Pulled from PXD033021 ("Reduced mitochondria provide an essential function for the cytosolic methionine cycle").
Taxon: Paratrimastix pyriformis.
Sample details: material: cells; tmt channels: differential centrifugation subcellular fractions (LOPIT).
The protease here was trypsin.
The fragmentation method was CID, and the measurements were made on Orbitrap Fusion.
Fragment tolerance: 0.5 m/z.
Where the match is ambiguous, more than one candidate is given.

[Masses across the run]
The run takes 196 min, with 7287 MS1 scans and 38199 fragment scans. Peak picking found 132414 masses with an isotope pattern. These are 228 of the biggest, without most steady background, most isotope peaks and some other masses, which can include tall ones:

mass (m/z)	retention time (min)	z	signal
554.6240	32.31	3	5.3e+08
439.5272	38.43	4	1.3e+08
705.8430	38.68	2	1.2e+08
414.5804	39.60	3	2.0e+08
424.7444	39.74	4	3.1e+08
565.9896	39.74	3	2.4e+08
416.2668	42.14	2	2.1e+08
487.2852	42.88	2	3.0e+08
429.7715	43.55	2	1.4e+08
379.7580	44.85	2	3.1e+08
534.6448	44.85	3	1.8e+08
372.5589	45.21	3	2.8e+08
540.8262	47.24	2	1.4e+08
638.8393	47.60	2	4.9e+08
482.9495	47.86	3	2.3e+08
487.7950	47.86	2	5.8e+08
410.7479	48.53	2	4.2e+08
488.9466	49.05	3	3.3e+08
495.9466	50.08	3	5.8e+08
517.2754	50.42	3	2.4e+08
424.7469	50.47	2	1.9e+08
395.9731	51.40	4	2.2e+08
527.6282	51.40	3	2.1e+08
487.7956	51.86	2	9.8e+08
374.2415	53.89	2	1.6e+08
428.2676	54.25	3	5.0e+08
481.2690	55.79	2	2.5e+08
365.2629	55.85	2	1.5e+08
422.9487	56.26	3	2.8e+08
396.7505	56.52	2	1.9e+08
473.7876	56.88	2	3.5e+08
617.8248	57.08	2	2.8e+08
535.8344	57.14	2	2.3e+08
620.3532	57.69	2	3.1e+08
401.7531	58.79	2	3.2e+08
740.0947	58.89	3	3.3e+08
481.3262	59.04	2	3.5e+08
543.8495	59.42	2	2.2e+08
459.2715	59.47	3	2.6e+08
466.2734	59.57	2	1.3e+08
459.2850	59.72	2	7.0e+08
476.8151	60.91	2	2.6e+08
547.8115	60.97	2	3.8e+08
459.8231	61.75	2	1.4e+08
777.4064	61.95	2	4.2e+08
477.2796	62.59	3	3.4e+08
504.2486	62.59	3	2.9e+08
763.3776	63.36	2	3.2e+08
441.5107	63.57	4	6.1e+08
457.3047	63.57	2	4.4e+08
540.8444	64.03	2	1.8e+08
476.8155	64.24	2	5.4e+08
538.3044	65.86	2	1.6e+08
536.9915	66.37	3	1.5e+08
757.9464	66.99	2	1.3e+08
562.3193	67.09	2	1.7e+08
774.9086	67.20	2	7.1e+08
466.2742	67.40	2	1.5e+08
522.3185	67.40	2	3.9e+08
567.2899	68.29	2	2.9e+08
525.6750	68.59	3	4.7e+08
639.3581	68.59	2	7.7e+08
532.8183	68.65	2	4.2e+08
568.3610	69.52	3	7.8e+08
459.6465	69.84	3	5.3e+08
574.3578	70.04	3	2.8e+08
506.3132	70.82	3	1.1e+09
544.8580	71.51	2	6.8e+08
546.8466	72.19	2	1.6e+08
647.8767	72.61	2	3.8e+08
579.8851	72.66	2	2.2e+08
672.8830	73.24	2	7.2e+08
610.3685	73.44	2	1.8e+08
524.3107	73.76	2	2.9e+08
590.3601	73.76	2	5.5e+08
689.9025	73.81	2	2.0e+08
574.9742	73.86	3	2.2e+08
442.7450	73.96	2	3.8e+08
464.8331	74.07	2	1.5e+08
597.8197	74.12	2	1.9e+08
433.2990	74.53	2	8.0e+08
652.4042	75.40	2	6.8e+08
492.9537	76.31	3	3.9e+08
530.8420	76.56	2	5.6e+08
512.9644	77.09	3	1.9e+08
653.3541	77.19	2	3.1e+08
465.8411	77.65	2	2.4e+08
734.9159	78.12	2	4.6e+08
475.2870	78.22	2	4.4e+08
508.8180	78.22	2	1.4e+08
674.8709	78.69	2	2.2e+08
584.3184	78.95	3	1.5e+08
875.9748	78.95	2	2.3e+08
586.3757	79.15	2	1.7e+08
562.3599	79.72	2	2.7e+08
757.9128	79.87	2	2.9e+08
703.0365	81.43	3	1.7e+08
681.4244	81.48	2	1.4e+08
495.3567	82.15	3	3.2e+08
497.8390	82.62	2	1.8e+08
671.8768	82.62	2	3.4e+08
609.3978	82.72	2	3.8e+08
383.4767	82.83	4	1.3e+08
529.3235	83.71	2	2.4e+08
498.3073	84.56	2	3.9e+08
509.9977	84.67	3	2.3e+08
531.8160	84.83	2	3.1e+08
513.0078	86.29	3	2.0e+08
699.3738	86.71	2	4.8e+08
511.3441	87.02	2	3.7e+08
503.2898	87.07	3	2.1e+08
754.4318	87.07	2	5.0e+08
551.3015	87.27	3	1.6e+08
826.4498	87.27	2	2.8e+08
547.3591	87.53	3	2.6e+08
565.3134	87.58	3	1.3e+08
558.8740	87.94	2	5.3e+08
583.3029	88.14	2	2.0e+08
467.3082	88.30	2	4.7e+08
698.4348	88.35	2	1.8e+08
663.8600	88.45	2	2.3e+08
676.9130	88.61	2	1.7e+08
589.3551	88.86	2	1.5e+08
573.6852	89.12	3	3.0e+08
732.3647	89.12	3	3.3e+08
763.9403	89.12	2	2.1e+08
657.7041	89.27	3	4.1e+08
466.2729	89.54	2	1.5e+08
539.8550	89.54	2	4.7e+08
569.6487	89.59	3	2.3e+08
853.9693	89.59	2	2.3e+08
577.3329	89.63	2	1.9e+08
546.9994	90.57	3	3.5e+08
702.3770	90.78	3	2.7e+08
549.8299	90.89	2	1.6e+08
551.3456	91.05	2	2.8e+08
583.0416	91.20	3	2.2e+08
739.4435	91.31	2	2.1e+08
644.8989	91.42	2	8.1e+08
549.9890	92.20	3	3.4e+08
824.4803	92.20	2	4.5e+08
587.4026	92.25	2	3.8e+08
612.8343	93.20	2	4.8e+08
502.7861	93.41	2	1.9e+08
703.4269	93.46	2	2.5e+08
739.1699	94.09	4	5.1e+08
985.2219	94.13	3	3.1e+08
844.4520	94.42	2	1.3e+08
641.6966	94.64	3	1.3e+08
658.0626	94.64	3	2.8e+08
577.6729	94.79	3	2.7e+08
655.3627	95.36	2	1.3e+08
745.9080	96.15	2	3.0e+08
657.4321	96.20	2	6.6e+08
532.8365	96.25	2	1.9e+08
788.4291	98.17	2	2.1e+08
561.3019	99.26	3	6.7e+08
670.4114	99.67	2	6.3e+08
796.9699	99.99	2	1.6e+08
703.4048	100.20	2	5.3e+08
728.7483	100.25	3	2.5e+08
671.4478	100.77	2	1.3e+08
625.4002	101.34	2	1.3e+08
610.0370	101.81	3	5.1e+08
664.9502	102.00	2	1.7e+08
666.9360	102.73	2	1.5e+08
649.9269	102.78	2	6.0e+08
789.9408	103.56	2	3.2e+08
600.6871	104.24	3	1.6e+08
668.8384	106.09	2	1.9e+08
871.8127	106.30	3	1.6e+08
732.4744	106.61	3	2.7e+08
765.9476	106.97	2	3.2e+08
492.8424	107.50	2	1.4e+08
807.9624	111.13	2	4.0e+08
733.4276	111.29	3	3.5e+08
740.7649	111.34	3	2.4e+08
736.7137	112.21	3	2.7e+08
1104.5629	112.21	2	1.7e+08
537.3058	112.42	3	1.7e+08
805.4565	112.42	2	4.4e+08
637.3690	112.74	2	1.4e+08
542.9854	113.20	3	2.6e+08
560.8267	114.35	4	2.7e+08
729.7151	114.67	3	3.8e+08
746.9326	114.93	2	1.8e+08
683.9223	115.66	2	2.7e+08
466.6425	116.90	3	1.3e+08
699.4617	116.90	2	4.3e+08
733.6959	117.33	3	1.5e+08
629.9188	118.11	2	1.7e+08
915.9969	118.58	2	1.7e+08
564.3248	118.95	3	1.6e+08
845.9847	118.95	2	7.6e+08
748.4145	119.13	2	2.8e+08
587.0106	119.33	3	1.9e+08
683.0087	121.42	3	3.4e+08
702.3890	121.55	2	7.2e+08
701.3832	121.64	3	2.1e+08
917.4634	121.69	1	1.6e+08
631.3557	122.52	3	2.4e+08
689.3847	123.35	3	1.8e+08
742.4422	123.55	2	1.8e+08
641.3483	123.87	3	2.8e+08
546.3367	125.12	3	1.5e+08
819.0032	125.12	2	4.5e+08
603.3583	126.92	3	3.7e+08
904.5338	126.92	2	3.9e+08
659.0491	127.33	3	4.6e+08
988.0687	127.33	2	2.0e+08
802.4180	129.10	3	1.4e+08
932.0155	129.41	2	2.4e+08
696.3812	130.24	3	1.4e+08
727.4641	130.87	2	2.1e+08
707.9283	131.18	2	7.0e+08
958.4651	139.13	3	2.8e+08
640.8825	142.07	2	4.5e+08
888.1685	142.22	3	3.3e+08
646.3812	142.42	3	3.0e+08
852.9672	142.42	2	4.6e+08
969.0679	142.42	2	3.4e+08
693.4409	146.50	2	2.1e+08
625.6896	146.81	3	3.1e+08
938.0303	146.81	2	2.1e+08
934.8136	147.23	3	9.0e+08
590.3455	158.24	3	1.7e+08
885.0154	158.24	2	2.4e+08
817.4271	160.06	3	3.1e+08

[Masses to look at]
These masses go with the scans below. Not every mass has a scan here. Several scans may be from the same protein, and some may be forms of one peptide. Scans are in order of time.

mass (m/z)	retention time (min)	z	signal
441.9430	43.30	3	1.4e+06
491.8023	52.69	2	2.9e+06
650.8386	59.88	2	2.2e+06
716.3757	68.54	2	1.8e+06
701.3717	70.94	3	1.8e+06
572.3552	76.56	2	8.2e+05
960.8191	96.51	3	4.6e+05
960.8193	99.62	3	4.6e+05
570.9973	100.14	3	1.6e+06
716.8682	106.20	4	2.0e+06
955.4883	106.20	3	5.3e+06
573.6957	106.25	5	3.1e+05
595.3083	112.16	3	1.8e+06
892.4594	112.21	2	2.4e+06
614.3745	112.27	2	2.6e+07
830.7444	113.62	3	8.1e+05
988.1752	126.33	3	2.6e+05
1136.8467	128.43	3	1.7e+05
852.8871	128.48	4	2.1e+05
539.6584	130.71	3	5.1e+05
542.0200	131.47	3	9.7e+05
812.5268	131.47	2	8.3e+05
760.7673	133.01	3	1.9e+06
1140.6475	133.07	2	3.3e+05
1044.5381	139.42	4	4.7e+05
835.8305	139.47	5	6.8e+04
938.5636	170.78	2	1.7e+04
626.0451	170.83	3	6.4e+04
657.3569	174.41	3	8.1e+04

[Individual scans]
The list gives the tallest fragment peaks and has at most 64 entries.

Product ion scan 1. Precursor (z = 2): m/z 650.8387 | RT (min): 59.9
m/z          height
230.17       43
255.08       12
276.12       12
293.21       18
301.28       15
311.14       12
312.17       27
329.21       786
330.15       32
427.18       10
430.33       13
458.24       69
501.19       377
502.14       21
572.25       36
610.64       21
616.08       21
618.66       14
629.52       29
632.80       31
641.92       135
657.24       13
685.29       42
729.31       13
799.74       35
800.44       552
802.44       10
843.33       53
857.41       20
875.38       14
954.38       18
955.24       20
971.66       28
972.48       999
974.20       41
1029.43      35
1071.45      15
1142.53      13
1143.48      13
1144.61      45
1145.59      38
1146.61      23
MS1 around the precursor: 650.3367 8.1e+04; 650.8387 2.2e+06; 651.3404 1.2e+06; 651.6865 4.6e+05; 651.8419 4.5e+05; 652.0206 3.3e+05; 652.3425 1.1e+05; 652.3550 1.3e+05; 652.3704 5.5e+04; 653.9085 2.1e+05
Proposed sequence: [TMT6plex]-VENLDGDGPR
Probability correct: 0.99
Fragment matches: 312.17 [y3-17] | 329.21 [b1 or y3] | 458.24 [b2] | 501.19 [y5] | 502.14 [y5 iso1] | 572.25 [b3] | 616.08 [y6] | 641.92 [p-18^2+] | 685.29 [b4] | 800.44 [b5] | 843.33 [y8] | 857.41 [b6] | 972.48 [y9 or b7] | 1029.43 [b8]

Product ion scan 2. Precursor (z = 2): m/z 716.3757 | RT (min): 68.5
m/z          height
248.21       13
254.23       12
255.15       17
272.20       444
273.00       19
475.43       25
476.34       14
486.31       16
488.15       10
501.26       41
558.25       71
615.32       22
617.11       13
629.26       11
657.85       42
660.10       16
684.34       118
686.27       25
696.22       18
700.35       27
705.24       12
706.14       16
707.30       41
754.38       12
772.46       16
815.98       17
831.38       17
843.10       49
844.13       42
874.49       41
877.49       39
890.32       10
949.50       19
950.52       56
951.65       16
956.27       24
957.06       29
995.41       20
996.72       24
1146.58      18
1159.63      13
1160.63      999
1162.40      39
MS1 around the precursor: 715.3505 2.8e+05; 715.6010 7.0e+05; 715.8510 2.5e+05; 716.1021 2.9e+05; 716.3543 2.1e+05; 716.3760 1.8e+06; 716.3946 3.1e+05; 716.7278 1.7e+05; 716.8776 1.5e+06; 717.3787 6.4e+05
Proposed sequence: [TMT6plex]-NVDGVYPADPR
Probability correct: 0.50
Fragment matches: 272.20 [y2] | 558.25 [b3] | 615.32 [b4] | 700.35 [y6-18] | 707.30 [p-18^2+] | 874.49 [y8] | 877.49 [b6] | 1160.63 [b9]

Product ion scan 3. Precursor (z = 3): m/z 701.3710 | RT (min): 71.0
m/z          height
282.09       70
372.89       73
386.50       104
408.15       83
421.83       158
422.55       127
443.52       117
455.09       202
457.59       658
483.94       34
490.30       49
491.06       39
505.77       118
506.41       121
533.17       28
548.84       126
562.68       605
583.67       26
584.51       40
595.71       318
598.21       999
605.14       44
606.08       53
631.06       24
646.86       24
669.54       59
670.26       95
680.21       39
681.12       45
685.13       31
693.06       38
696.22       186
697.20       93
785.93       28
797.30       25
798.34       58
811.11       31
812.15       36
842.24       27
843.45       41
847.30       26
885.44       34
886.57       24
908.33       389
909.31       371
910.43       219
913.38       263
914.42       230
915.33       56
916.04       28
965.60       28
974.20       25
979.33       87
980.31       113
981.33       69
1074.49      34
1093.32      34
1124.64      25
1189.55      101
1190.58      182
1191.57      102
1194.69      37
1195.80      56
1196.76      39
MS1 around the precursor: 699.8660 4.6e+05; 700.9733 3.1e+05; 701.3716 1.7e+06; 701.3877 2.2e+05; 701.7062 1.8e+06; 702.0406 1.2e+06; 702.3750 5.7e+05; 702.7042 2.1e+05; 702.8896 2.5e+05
Proposed sequence: [TMT6plex]-RGISQAAPLAPDYC[Carbamidomethyl]PTR
Probability correct: 0.99
Fragment matches: 386.50 [b5^2+] | 421.83 [b6^2+] | 457.59 [b7^2+] | 490.30 [y8^2+] | 505.77 [b8^2+] | 533.17 [y4] | 562.68 [b9^2+] | 595.71 [y10^2+] | 598.21 [b10^2+] | 696.22 [y5] | 697.20 [y5 iso1] | 885.44 [a7] | 908.33 [y7] | 979.33 [y8] | 1074.49 [y9-18] | 1189.55 [y10] | 1194.69 [b10]

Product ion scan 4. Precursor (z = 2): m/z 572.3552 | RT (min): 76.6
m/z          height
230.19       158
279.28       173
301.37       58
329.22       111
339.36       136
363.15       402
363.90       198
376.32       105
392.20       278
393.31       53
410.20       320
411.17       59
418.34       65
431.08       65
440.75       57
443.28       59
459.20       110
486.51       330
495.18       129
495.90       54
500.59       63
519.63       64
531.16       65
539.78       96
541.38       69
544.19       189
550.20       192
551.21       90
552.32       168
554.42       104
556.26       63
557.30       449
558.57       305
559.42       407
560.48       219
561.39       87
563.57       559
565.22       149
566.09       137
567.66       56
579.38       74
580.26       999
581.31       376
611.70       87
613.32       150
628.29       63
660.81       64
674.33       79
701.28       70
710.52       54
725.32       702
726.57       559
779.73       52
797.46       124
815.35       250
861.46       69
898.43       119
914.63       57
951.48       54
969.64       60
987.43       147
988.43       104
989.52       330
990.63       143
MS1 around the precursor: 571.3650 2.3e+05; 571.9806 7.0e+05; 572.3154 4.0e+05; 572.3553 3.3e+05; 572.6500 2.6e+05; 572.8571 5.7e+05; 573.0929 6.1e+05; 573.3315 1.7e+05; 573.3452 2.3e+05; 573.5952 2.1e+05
Proposed sequence: [TMT6plex]-VNGILATAR
Probability correct: 0.95
Fragment matches: 301.37 [a1] | 329.22 [b1] | 418.34 [y4] | 443.28 [b2] | 531.16 [y5] | 563.57 [p-18^2+] | 613.32 [b4] | 701.28 [y7] | 797.46 [b6] | 815.35 [y8] | 898.43 [b7] | 951.48 [b8-18] | 969.64 [b8]

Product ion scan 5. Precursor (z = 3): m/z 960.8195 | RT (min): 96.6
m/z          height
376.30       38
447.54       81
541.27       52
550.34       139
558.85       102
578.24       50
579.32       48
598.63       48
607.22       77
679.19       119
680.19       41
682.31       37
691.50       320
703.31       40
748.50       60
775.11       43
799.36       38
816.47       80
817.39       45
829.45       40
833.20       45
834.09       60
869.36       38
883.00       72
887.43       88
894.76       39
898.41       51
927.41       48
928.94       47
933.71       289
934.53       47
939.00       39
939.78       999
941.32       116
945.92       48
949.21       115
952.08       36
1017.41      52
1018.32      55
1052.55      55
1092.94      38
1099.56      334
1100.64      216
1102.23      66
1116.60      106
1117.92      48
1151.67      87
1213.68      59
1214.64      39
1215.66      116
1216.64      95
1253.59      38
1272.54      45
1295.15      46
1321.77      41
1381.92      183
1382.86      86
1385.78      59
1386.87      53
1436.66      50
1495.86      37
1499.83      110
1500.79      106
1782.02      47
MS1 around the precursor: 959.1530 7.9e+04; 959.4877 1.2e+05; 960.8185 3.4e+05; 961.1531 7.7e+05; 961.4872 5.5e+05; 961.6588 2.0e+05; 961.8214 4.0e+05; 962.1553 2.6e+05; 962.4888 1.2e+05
Proposed sequence: [TMT6plex]-M[Oxidation]YYAENVVGLNPANPDAHTMAK[TMT6plex]
Probability correct: 0.99
Fragment matches: 376.30 [y1] | 447.54 [y2] | 550.34 [y8^2+ or y14-18^3+] | 558.85 [b7^2+] | 578.24 [y3] | 679.19 [y4] | 680.19 [y4 iso1] | 691.50 [y11^2+] | 748.50 [y12^2+] | 816.47 [y5] | 817.39 [y5 iso1] | 887.43 [y6] | 939.78 [b15^2+] | 1017.41 [b6] | 1099.56 [y8] | 1100.64 [y8 iso1] | 1116.60 [b7] | 1213.68 [y9] | 1214.64 [y9 iso1] | 1215.66 [b8] | 1216.64 [b8 iso1] | 1272.54 [b9] | 1381.92 [y11] | 1382.86 [y11 iso1] | 1385.78 [b10] | 1386.87 [b10 iso1] | 1495.86 [y12] | 1499.83 [b11] | 1500.79 [b11 iso1] | 1782.02 [b14]

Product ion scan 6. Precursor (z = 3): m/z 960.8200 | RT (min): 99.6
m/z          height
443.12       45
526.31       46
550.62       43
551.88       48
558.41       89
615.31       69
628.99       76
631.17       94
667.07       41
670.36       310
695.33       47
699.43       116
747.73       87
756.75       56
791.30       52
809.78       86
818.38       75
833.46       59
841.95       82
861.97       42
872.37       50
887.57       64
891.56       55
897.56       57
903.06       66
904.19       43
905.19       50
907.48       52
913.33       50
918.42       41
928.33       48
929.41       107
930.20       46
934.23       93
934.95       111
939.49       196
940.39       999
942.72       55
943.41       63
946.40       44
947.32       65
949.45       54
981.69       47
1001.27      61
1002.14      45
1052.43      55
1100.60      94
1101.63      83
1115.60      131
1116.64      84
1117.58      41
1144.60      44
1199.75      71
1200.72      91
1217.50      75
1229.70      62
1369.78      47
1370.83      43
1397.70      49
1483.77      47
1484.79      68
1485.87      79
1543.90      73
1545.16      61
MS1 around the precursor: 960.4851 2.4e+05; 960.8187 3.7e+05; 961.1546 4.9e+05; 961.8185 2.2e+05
Proposed sequence: [TMT6plex]-MYYAENVVGLNPANPDAHTM[Oxidation]AK[TMT6plex]
Probability correct: 0.99
Fragment matches: 558.41 [y8^2+] | 670.36 [b3-17] | 695.33 [y4] | 699.43 [y11^2+] | 747.73 [y12-18^2+] | 887.57 [b5] | 940.39 [y16^2+] | 1100.60 [b7] | 1101.63 [b7 iso1] | 1115.60 [y8] | 1116.64 [y8 iso1] | 1199.75 [b8] | 1229.70 [y9] | 1369.78 [b10] | 1370.83 [b10 iso1] | 1397.70 [y11] | 1483.77 [b11]

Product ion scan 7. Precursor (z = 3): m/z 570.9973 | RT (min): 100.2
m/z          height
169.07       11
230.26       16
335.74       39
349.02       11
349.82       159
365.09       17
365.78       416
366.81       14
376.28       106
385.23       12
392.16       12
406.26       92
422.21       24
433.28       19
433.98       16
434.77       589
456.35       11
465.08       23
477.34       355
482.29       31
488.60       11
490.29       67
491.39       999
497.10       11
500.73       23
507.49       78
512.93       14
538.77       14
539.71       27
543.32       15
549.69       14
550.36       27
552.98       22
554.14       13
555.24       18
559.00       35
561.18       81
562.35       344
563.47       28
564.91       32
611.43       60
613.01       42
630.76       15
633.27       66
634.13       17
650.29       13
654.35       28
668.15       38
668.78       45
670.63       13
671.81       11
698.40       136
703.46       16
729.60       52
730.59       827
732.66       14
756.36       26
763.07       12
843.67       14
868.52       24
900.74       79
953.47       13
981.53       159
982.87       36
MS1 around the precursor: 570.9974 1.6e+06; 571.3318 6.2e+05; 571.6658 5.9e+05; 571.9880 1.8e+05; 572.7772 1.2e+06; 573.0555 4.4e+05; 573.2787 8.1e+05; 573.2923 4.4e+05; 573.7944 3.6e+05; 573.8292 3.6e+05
Proposed sequence: [TMT6plex]-MEAHIGLPAWK[TMT6plex]
Probability correct: 0.99
Fragment matches: 349.82 [b4^2+] | 365.78 [y4^2+] | 376.28 [y1] | 406.26 [b5^2+] | 422.21 [y5^2+] | 434.77 [b6^2+] | 482.29 [b7-18^2+] | 490.29 [b2] | 491.39 [b7^2+] | 507.49 [y7^2+] | 539.71 [b8^2+] | 561.18 [b3] | 562.35 [y2] | 563.47 [y2 iso1] | 611.43 [y9^2+] | 633.27 [y3] | 634.13 [y3 iso1] | 698.40 [b4] | 730.59 [y4] | 868.52 [b6] | 900.74 [y6] | 981.53 [b7]

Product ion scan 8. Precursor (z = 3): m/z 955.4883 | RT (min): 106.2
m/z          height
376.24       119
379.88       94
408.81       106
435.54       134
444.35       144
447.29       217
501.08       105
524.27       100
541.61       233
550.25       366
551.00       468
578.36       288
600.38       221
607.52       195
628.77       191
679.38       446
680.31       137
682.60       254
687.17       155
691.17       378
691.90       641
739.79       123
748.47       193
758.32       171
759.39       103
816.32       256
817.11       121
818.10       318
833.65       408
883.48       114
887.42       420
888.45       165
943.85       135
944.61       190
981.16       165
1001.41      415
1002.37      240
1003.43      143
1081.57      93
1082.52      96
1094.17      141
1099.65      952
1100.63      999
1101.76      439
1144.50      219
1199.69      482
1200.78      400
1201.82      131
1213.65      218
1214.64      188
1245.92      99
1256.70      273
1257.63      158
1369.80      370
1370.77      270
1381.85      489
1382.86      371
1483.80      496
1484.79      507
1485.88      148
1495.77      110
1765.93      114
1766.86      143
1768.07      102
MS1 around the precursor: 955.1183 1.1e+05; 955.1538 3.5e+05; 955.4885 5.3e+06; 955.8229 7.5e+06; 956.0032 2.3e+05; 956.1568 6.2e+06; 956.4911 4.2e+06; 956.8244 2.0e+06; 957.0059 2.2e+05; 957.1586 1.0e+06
Compared with scan 5, this peptide measures about 15.99 Da lighter. The peaks in common include scan 5's y4, y5, y8, y9, y11, y11^2+, y12 and y12^2+. Shifted by that mass: that scan's b6 to 1001.41, b7 to 1100.63, b8 to 1199.69, b9 to 1256.70, b10 to 1369.80.
Proposed sequence: [TMT6plex]-MYYAENVVGLNPANPDAHTMAK[TMT6plex]
Probability correct: 0.99
Fragment matches: 376.24 [y1] | 379.88 [b4^2+] | 408.81 [y5^2+] | 444.35 [y6^2+ or b5^2+] | 447.29 [y2] | 524.27 [b2] | 550.25 [y8^2+ or y14-18^3+] | 578.36 [y3] | 607.52 [y9^2+] | 679.38 [y4] | 680.31 [y4 iso1] | 682.60 [y11-18^2+] | 687.17 [b3] | 691.17 [y11^2+] | 748.47 [y12^2+] | 758.32 [b4] | 759.39 [b4 iso1] | 816.32 [y5] | 833.65 [y14^2+] | 887.42 [y6 or b5] | 1001.41 [b6] | 1081.57 [y8-18] | 1082.52 [b7-18 or y8-17] | 1099.65 [y8] | 1100.63 [b7] | 1101.76 [b7 iso1] | 1144.50 [b19^2+] | 1199.69 [b8] | 1200.78 [b8 iso1] | 1213.65 [y9] | 1214.64 [y9 iso1] | 1256.70 [b9] | 1257.63 [b9 iso1] | 1369.80 [b10] | 1370.77 [b10 iso1] | 1381.85 [y11] | 1382.86 [y11 iso1] | 1483.80 [b11] | 1484.79 [b11 iso1] | 1495.77 [y12] | 1765.93 [b14] | 1766.86 [b14 iso1]

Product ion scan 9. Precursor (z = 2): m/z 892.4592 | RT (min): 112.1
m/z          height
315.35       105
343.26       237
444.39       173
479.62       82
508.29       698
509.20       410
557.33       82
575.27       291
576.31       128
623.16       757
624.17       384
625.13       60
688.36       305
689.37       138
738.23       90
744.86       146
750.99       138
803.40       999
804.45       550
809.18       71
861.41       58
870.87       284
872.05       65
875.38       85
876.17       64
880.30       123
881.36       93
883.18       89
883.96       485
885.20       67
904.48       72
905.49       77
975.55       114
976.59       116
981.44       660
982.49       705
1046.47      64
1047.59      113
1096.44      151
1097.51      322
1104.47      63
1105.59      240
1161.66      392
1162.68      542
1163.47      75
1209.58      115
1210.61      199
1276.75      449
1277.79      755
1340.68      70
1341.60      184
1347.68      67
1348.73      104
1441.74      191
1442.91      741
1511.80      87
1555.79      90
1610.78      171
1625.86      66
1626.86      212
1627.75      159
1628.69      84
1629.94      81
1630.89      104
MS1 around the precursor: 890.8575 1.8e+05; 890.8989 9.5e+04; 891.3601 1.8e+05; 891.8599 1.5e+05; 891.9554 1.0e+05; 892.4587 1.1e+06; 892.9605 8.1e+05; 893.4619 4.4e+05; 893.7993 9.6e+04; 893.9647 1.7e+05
Proposed sequence: [TMT6plex]-ITMLDTAADDAYVR
Probability correct: 0.99
Fragment matches: 315.35 [a1] | 343.26 [b1] | 444.39 [b2] | 508.29 [y4] | 557.33 [b3-18] | 575.27 [b3] | 576.31 [b3 iso1] | 623.16 [y5] | 624.17 [y5 iso1] | 688.36 [b4] | 689.37 [b4 iso1] | 738.23 [y6] | 803.40 [b5] | 804.45 [b5 iso1] | 809.18 [y7] | 880.30 [y8] | 904.48 [b6] | 975.55 [b7] | 981.44 [y9] | 1046.47 [b8] | 1096.44 [y10] | 1161.66 [b9] | 1209.58 [y11] | 1276.75 [b10] | 1340.68 [y12] | 1347.68 [b11] | 1441.74 [y13]

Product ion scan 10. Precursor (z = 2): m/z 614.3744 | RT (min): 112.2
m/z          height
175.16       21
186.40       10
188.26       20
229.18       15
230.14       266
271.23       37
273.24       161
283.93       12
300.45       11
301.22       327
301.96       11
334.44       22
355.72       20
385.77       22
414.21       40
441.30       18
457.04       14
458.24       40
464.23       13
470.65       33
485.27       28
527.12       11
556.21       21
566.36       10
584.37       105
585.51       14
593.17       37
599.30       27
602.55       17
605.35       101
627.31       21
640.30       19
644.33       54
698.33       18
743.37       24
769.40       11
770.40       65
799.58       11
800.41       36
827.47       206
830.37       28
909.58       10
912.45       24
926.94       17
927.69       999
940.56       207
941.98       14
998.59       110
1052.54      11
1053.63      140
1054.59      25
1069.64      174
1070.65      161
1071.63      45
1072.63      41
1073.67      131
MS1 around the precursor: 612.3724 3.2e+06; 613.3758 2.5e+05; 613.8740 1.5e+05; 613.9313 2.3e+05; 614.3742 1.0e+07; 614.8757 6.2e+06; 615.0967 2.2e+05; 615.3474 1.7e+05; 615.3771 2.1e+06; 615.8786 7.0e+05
Proposed sequence: [TMT6plex]-APSVWGLIR
Probability correct: 0.99
Fragment matches: 175.16 [y1] | 230.14 [y4^2+] | 271.23 [y2-17] | 273.24 [a1] | 301.22 [b1] | 458.24 [y4] | 485.27 [b3] | 584.37 [b4] | 585.51 [b4 iso1] | 605.35 [p-18^2+] | 627.31 [y5-17] | 644.33 [y5] | 743.37 [y6] | 770.40 [b5] | 827.47 [b6] | 830.37 [y7] | 927.69 [y8] | 940.56 [b7] | 1053.63 [b8] | 1054.59 [b8 iso1]

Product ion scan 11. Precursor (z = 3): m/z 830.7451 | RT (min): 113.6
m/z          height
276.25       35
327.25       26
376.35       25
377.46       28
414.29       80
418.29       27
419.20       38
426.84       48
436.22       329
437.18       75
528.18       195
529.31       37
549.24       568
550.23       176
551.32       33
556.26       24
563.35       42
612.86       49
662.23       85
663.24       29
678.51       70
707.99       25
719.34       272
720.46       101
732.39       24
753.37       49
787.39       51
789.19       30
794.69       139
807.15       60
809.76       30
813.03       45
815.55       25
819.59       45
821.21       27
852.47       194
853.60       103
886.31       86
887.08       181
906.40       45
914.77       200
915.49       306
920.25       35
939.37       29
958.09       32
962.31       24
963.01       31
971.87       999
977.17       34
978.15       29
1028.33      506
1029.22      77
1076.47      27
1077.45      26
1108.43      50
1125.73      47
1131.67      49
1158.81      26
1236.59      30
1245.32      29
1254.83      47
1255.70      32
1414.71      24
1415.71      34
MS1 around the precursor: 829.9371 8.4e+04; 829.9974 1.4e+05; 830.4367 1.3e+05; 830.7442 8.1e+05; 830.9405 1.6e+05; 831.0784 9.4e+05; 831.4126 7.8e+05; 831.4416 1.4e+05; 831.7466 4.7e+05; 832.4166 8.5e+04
Proposed sequence: [TMT6plex]-AINPQVSDAEC[Carbamidomethyl]DELGIIC[Carbamidomethyl]TR
Probability correct: 0.99
Fragment matches: 276.25 [y2] | 414.29 [b2] | 419.20 [y3-17] | 436.22 [y3] | 437.18 [y3 iso1] | 528.18 [b3] | 529.31 [b3 iso1] | 549.24 [y4] | 550.23 [y4 iso1] | 662.23 [y5] | 663.24 [y5 iso1] | 707.99 [b11^2+] | 719.34 [y6] | 720.46 [y6 iso1] | 753.37 [b5] | 852.47 [b6] | 853.60 [b6 iso1] | 886.31 [b14^2+] | 914.77 [b15^2+] | 939.37 [b7] | 971.87 [b16^2+] | 1028.33 [b17^2+] | 1076.47 [y9] | 1414.71 [b11]

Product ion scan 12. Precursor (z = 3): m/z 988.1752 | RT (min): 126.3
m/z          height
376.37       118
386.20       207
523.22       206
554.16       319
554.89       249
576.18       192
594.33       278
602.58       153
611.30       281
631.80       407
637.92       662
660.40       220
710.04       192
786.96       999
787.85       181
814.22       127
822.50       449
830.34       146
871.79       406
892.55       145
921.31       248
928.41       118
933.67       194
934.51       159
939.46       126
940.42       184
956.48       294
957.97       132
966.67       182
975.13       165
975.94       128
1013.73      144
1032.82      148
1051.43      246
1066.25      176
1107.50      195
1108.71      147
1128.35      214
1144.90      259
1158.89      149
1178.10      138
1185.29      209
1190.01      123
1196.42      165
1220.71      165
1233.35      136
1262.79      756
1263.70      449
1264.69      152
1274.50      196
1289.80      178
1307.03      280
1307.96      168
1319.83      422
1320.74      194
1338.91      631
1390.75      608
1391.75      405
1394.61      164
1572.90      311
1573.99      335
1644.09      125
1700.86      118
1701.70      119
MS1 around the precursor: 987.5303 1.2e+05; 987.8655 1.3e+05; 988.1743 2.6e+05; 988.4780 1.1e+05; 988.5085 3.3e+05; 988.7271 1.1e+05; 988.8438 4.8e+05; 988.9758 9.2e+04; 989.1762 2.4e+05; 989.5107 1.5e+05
Proposed sequence: [TMT6plex]-NTMAC[Carbamidomethyl]NWLVAPGGVPDGYHVAFK[TMT6plex]
Probability correct: 0.99
Fragment matches: 376.37 [y1] | 523.22 [y2] | 594.33 [y3] | 631.80 [y9^2+] | 710.04 [y11^2+] | 786.96 [y13^2+] | 822.50 [y14^2+] | 830.34 [y5] | 871.79 [y15^2+] | 921.31 [b6] | 928.41 [y16^2+] | 1107.50 [b7] | 1158.89 [y19^2+] | 1185.29 [b20^2+ or y20-18^2+] | 1220.71 [b8 or b21^2+] | 1262.79 [y9] | 1263.70 [y9 iso1] | 1319.83 [b9] | 1320.74 [b9 iso1] | 1390.75 [b10] | 1391.75 [b10 iso1] | 1572.90 [y13] | 1573.99 [y13 iso1] | 1644.09 [y14] | 1700.86 [b14] | 1701.70 [b14 iso1]

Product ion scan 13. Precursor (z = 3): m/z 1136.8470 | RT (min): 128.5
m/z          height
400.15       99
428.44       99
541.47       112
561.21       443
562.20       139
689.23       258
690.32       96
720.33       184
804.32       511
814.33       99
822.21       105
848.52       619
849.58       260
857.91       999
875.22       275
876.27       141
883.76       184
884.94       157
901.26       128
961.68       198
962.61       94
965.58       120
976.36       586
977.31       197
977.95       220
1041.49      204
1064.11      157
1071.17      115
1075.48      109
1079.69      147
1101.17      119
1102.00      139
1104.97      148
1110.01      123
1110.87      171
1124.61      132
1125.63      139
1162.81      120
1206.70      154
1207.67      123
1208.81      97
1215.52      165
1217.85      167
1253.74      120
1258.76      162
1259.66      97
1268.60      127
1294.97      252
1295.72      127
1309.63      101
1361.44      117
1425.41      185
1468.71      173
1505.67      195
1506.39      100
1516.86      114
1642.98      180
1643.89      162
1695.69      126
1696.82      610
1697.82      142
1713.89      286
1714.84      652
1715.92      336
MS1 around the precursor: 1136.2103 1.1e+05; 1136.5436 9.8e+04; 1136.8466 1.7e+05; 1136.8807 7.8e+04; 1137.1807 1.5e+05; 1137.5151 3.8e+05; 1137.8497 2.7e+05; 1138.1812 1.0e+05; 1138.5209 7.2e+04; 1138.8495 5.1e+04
Proposed sequence: [TMT6plex]-VVLSEGFYQDM[Oxidation]QAPMC[Carbamidomethyl]TMVTADQPEC[Carbamidomethyl]R
Probability correct: 0.99
Fragment matches: 400.15 [a2] | 428.44 [b2] | 541.47 [b3] | 561.21 [y4] | 562.20 [y4 iso1] | 689.23 [y5] | 690.32 [y5 iso1] | 804.32 [y6] | 814.33 [b6] | 848.52 [y14^2+] | 857.91 [b13^2+] | 875.22 [y7] | 876.27 [y7 iso1] | 883.76 [y15^2+] | 961.68 [b7] | 962.61 [b7 iso1] | 976.36 [y8] | 977.31 [y8 iso1] | 1075.48 [y9] | 1102.00 [b17^2+] | 1124.61 [b8] | 1206.70 [y10] | 1207.67 [y10 iso1] | 1258.76 [b20-18^2+] | 1695.69 [y14] | 1713.89 [b13]

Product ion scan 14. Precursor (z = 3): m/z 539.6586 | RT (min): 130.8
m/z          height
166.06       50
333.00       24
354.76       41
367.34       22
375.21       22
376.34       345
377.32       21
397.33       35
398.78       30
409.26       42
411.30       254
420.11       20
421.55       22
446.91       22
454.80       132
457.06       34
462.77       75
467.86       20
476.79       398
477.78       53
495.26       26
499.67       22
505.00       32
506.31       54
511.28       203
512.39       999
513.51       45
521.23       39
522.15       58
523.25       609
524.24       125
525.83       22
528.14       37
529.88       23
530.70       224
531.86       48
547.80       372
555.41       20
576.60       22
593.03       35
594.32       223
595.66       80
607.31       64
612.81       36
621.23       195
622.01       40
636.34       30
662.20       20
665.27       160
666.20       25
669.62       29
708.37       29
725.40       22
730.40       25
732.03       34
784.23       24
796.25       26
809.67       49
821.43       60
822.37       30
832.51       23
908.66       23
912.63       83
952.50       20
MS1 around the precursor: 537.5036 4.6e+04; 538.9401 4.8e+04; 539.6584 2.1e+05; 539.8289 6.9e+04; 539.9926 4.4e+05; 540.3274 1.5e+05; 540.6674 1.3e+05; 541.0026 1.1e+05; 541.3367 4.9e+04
Proposed sequence: [TMT6plex]-HILDLMAAFK[TMT6plex]
Probability correct: 0.98
Fragment matches: 376.34 [y1] | 377.32 [y1 iso1] | 398.78 [y5^2+] | 411.30 [b5^2+] | 476.79 [b6^2+] | 512.39 [b7^2+] | 523.25 [y2] | 524.24 [y2 iso1] | 547.80 [b8^2+] | 594.32 [y3] | 621.23 [b9^2+] | 665.27 [y4] | 666.20 [y4 iso1] | 708.37 [b4] | 821.43 [b5] | 822.37 [b5 iso1] | 952.50 [b6]

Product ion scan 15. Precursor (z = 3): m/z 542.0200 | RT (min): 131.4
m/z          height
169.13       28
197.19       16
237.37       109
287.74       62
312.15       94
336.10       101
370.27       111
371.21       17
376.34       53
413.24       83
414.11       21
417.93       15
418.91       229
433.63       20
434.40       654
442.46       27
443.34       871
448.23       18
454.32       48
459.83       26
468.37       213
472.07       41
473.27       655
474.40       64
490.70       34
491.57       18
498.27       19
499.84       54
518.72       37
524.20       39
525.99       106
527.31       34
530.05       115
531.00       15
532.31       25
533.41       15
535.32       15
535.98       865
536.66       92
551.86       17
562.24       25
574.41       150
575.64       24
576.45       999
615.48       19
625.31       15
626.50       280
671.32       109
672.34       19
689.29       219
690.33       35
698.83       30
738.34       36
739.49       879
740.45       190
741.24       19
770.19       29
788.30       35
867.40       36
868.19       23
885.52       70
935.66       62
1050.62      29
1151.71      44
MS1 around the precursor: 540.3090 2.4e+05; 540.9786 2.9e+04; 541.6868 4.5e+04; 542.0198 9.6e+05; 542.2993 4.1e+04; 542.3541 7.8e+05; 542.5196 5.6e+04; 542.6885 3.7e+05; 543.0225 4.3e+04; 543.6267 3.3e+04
Proposed sequence: [TMT6plex]-LALVLPVDTPK[TMT6plex]
Probability correct: 0.99
Fragment matches: 237.37 [y2^2+] | 287.74 [y3^2+] | 370.27 [b5^2+] | 376.34 [y1] | 418.91 [b6^2+] | 434.40 [y6-18^2+] | 443.34 [y6^2+] | 468.37 [b7^2+] | 473.27 [y2] | 474.40 [y2 iso1] | 499.84 [y7^2+] | 525.99 [b8^2+] | 527.31 [b3] | 535.98 [p-18^3+] | 574.41 [y3] | 576.45 [b9^2+] | 626.50 [b4] | 671.32 [y4-18] | 672.34 [y4-18 iso1] | 689.29 [y4] | 690.33 [y4 iso1] | 739.49 [b5] | 740.45 [b5 iso1] | 885.52 [y6] | 935.66 [b7] | 1050.62 [b8] | 1151.71 [b9]

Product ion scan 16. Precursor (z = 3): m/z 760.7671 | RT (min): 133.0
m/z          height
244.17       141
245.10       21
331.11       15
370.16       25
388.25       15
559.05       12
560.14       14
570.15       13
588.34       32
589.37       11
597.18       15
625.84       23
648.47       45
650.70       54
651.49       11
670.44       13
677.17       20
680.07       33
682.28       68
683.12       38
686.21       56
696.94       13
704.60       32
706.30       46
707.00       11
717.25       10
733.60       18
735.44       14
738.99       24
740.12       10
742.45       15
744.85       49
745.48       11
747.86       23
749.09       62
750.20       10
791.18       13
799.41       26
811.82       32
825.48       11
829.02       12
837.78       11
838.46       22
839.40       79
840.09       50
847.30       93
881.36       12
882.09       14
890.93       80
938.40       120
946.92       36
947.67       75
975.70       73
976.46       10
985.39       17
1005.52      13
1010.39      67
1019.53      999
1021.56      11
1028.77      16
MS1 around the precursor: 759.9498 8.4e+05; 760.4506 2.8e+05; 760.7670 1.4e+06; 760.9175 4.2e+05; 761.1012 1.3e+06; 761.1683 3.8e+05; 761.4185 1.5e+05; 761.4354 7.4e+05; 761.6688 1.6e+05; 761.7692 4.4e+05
Proposed sequence: [TMT6plex]-K[TMT6plex]ILDTYSQITASLGSPQ
Probability correct: 0.99
Fragment matches: 244.17 [y2] | 370.16 [y4-18] | 588.34 [y6] | 589.37 [y6 iso1] | 704.60 [b8^2+] | 811.82 [b10^2+] | 847.30 [b11^2+] | 890.93 [b12^2+] | 938.40 [b13-18^2+ or b13-17^2+] | 975.70 [b14^2+] | 1019.53 [b15^2+]

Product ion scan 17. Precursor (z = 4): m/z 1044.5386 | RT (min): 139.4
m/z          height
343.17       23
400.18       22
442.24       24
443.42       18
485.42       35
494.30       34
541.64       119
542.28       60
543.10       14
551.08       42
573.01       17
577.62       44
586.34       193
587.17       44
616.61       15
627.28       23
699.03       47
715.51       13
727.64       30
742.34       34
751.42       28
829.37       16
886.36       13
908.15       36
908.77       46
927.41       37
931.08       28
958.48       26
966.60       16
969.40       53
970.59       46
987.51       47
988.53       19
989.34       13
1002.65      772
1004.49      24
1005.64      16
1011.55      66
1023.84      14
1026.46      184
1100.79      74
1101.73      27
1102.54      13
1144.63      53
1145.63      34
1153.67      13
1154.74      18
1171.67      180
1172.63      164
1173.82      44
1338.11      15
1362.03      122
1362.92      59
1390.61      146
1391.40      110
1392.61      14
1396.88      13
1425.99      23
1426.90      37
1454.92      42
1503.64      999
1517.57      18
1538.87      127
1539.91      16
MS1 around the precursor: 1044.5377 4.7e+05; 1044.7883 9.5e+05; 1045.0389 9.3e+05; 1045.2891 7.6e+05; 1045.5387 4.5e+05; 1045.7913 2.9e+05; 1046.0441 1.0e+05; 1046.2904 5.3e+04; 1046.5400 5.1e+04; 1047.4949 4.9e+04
Proposed sequence: [TMT6plex]-IVGQDSGTIAPGAGPFTEAC[Carbamidomethyl]SWEIK[TMT6plex]PGFQLSDPQR
Probability correct: 0.99
Fragment matches: 343.17 [b1] | 400.18 [y3] | 442.24 [b2] | 586.34 [b10^2+] | 627.28 [b4] | 742.34 [b5] | 751.42 [y11^2+] | 927.41 [y22^3+] | 987.51 [b8] | 988.53 [b8 iso1] | 1002.65 [y25^3+] | 1100.79 [b9] | 1101.73 [b9 iso1] | 1144.63 [y10] | 1145.63 [y10 iso1] | 1171.67 [b10] | 1172.63 [b10 iso1] | 1362.03 [y21^2+] | 1390.61 [y22^2+]

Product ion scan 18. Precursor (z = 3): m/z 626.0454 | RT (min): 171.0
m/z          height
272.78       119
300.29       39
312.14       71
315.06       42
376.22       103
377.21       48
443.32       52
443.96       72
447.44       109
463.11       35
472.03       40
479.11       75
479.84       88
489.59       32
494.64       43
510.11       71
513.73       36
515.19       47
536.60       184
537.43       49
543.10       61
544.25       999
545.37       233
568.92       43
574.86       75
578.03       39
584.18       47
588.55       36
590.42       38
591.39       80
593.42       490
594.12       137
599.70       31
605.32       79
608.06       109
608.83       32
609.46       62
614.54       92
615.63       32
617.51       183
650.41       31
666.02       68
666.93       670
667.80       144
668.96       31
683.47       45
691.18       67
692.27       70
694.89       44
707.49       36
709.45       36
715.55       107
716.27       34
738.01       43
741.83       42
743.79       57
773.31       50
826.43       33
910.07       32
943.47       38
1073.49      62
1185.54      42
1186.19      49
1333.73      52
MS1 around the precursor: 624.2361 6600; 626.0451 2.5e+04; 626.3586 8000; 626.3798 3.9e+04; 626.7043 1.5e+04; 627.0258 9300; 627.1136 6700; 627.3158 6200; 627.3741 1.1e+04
Proposed sequence: [TMT6plex]-TLLSELADLFPAK[TMT6plex]
Probability correct: 0.99
Fragment matches: 272.78 [y3^2+] | 376.22 [y1] | 447.44 [y2] | 536.60 [b8^2+] | 544.25 [y3] | 545.37 [y3 iso1] | 593.42 [b9^2+] | 608.06 [y9-18^2+] | 666.93 [b10^2+] | 715.55 [b11^2+] | 1185.54 [b9]

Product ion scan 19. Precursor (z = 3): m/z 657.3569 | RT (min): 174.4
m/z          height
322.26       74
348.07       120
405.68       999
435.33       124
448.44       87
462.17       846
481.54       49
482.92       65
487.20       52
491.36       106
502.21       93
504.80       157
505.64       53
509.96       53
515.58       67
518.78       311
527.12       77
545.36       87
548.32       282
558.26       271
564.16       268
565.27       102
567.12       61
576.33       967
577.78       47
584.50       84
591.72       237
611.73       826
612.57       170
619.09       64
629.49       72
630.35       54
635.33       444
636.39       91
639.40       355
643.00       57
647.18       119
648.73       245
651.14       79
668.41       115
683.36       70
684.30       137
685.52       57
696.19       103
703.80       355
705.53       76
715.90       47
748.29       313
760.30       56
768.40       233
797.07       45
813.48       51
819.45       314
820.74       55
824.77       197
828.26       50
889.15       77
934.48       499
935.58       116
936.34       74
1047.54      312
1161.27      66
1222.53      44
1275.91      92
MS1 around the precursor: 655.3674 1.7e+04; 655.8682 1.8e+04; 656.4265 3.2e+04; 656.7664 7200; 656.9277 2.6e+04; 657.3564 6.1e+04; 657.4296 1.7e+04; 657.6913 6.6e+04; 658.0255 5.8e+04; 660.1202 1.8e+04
Proposed sequence: [TMT6plex]-DAAAHDLIDALAELFR
Probability correct: 0.99
Fragment matches: 322.26 [y2] | 348.07 [b5^2+] | 405.68 [b6^2+] | 435.33 [y3] | 462.17 [b7^2+] | 487.20 [b3] | 518.78 [b8^2+] | 558.26 [b4] | 564.16 [y4] | 565.27 [y4 iso1] | 576.33 [b9^2+] | 611.73 [b10^2+] | 629.49 [y11-18^2+] | 635.33 [y5] | 636.39 [y5 iso1] | 668.41 [b11^2+] | 703.80 [b12^2+] | 748.29 [y6] | 768.40 [b13^2+] | 813.48 [y15^2+] | 819.45 [y7] | 824.77 [b14^2+] | 934.48 [y8] | 935.58 [y8 iso1] | 1047.54 [y9] | 1222.53 [b10]

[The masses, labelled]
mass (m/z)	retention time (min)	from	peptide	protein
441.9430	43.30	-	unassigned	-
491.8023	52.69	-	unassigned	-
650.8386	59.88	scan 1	[TMT6plex]-VENLDGDGPR	PPM-type phosphatase domain-containing protein (A0ABQ8UMV2)
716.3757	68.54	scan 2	[TMT6plex]-NVDGVYPADPR (only a guess)	Uridylate kinase (A0ABQ8UTF8), if the peptide is right
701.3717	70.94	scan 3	[TMT6plex]-RGISQAAPLAPDYC[Carbamidomethyl]PTR	beta-N-acetylhexosaminidase (A0ABQ8UT37)
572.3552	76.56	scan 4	[TMT6plex]-VNGILATAR	PPM-type phosphatase domain-containing protein (A0ABQ8UMV2)
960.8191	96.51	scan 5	[TMT6plex]-M[Oxidation]YYAENVVGLNPANPDAHTMAK[TMT6plex]	beta-N-acetylhexosaminidase (A0ABQ8UT37)
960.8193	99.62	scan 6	[TMT6plex]-MYYAENVVGLNPANPDAHTM[Oxidation]AK[TMT6plex]	beta-N-acetylhexosaminidase (A0ABQ8UT37)
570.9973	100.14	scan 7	[TMT6plex]-MEAHIGLPAWK[TMT6plex]	beta-N-acetylhexosaminidase (A0ABQ8UT37)
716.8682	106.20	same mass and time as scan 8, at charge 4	[TMT6plex]-MYYAENVVGLNPANPDAHTMAK[TMT6plex]	beta-N-acetylhexosaminidase (A0ABQ8UT37)
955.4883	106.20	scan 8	[TMT6plex]-MYYAENVVGLNPANPDAHTMAK[TMT6plex]	beta-N-acetylhexosaminidase (A0ABQ8UT37)
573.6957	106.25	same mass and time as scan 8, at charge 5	[TMT6plex]-MYYAENVVGLNPANPDAHTMAK[TMT6plex]	beta-N-acetylhexosaminidase (A0ABQ8UT37)
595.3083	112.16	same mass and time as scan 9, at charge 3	[TMT6plex]-ITMLDTAADDAYVR	CUB domain-containing protein (A0ABQ8UPA6)
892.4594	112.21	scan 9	[TMT6plex]-ITMLDTAADDAYVR	CUB domain-containing protein (A0ABQ8UPA6)
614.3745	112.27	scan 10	[TMT6plex]-APSVWGLIR	beta-N-acetylhexosaminidase (A0ABQ8UT37)
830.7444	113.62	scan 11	[TMT6plex]-AINPQVSDAEC[Carbamidomethyl]DELGIIC[Carbamidomethyl]TR	Uridylate kinase (A0ABQ8UTF8)
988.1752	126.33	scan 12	[TMT6plex]-NTMAC[Carbamidomethyl]NWLVAPGGVPDGYHVAFK[TMT6plex]	CUB domain-containing protein (A0ABQ8UPA6)
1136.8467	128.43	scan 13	[TMT6plex]-VVLSEGFYQDM[Oxidation]QAPMC[Carbamidomethyl]TMVTADQPEC[Carbamidomethyl]R	beta-N-acetylhexosaminidase (A0ABQ8UT37)
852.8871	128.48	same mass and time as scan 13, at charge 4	[TMT6plex]-VVLSEGFYQDM[Oxidation]QAPMC[Carbamidomethyl]TMVTADQPEC[Carbamidomethyl]R	beta-N-acetylhexosaminidase (A0ABQ8UT37)
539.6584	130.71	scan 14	[TMT6plex]-HILDLMAAFK[TMT6plex]	beta-N-acetylhexosaminidase (A0ABQ8UT37)
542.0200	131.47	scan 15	[TMT6plex]-LALVLPVDTPK[TMT6plex]	PPM-type phosphatase domain-containing protein (A0ABQ8UMV2)
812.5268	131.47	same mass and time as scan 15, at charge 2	[TMT6plex]-LALVLPVDTPK[TMT6plex]	PPM-type phosphatase domain-containing protein (A0ABQ8UMV2)
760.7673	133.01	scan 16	[TMT6plex]-K[TMT6plex]ILDTYSQITASLGSPQ	beta-N-acetylhexosaminidase (A0ABQ8UT37)
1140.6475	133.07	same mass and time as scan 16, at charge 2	[TMT6plex]-K[TMT6plex]ILDTYSQITASLGSPQ	beta-N-acetylhexosaminidase (A0ABQ8UT37)
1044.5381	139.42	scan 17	[TMT6plex]-IVGQDSGTIAPGAGPFTEAC[Carbamidomethyl]SWEIK[TMT6plex]PGFQLSDPQR	CUB domain-containing protein (A0ABQ8UPA6)
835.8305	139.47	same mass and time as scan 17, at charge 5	[TMT6plex]-IVGQDSGTIAPGAGPFTEAC[Carbamidomethyl]SWEIK[TMT6plex]PGFQLSDPQR	CUB domain-containing protein (A0ABQ8UPA6)
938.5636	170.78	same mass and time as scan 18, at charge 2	[TMT6plex]-TLLSELADLFPAK[TMT6plex]	beta-N-acetylhexosaminidase (A0ABQ8UT37)
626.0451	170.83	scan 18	[TMT6plex]-TLLSELADLFPAK[TMT6plex]	beta-N-acetylhexosaminidase (A0ABQ8UT37)
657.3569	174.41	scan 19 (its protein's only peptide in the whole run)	[TMT6plex]-DAAAHDLIDALAELFR	Protein kinase domain-containing protein (A0ABQ8UJF3) (rests on one peptide)

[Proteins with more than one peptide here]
- Scans 1, 4 and 15: 3 peptides of PPM-type phosphatase domain-containing protein (PAPYR_5329, A0ABQ8UMV2). These scans cover residues 116-125, 289-297 and 325-335 of its 625 residues.
- Scans 3, 5, 6, 7, 8, 10, 13, 14, 16 and 18: 8 peptides of beta-N-acetylhexosaminidase (PAPYR_883, A0ABQ8UT37). These scans cover residues 366-376, 438-446, 498-507, 639-673, 787-813, 956-972 and 1022-1038 of its 1038 residues.
- Scans 9, 12 and 17: 3 peptides of CUB domain-containing protein (PAPYR_2876, A0ABQ8UPA6). These scans cover residues 108-142 and 241-277 of its 1567 residues.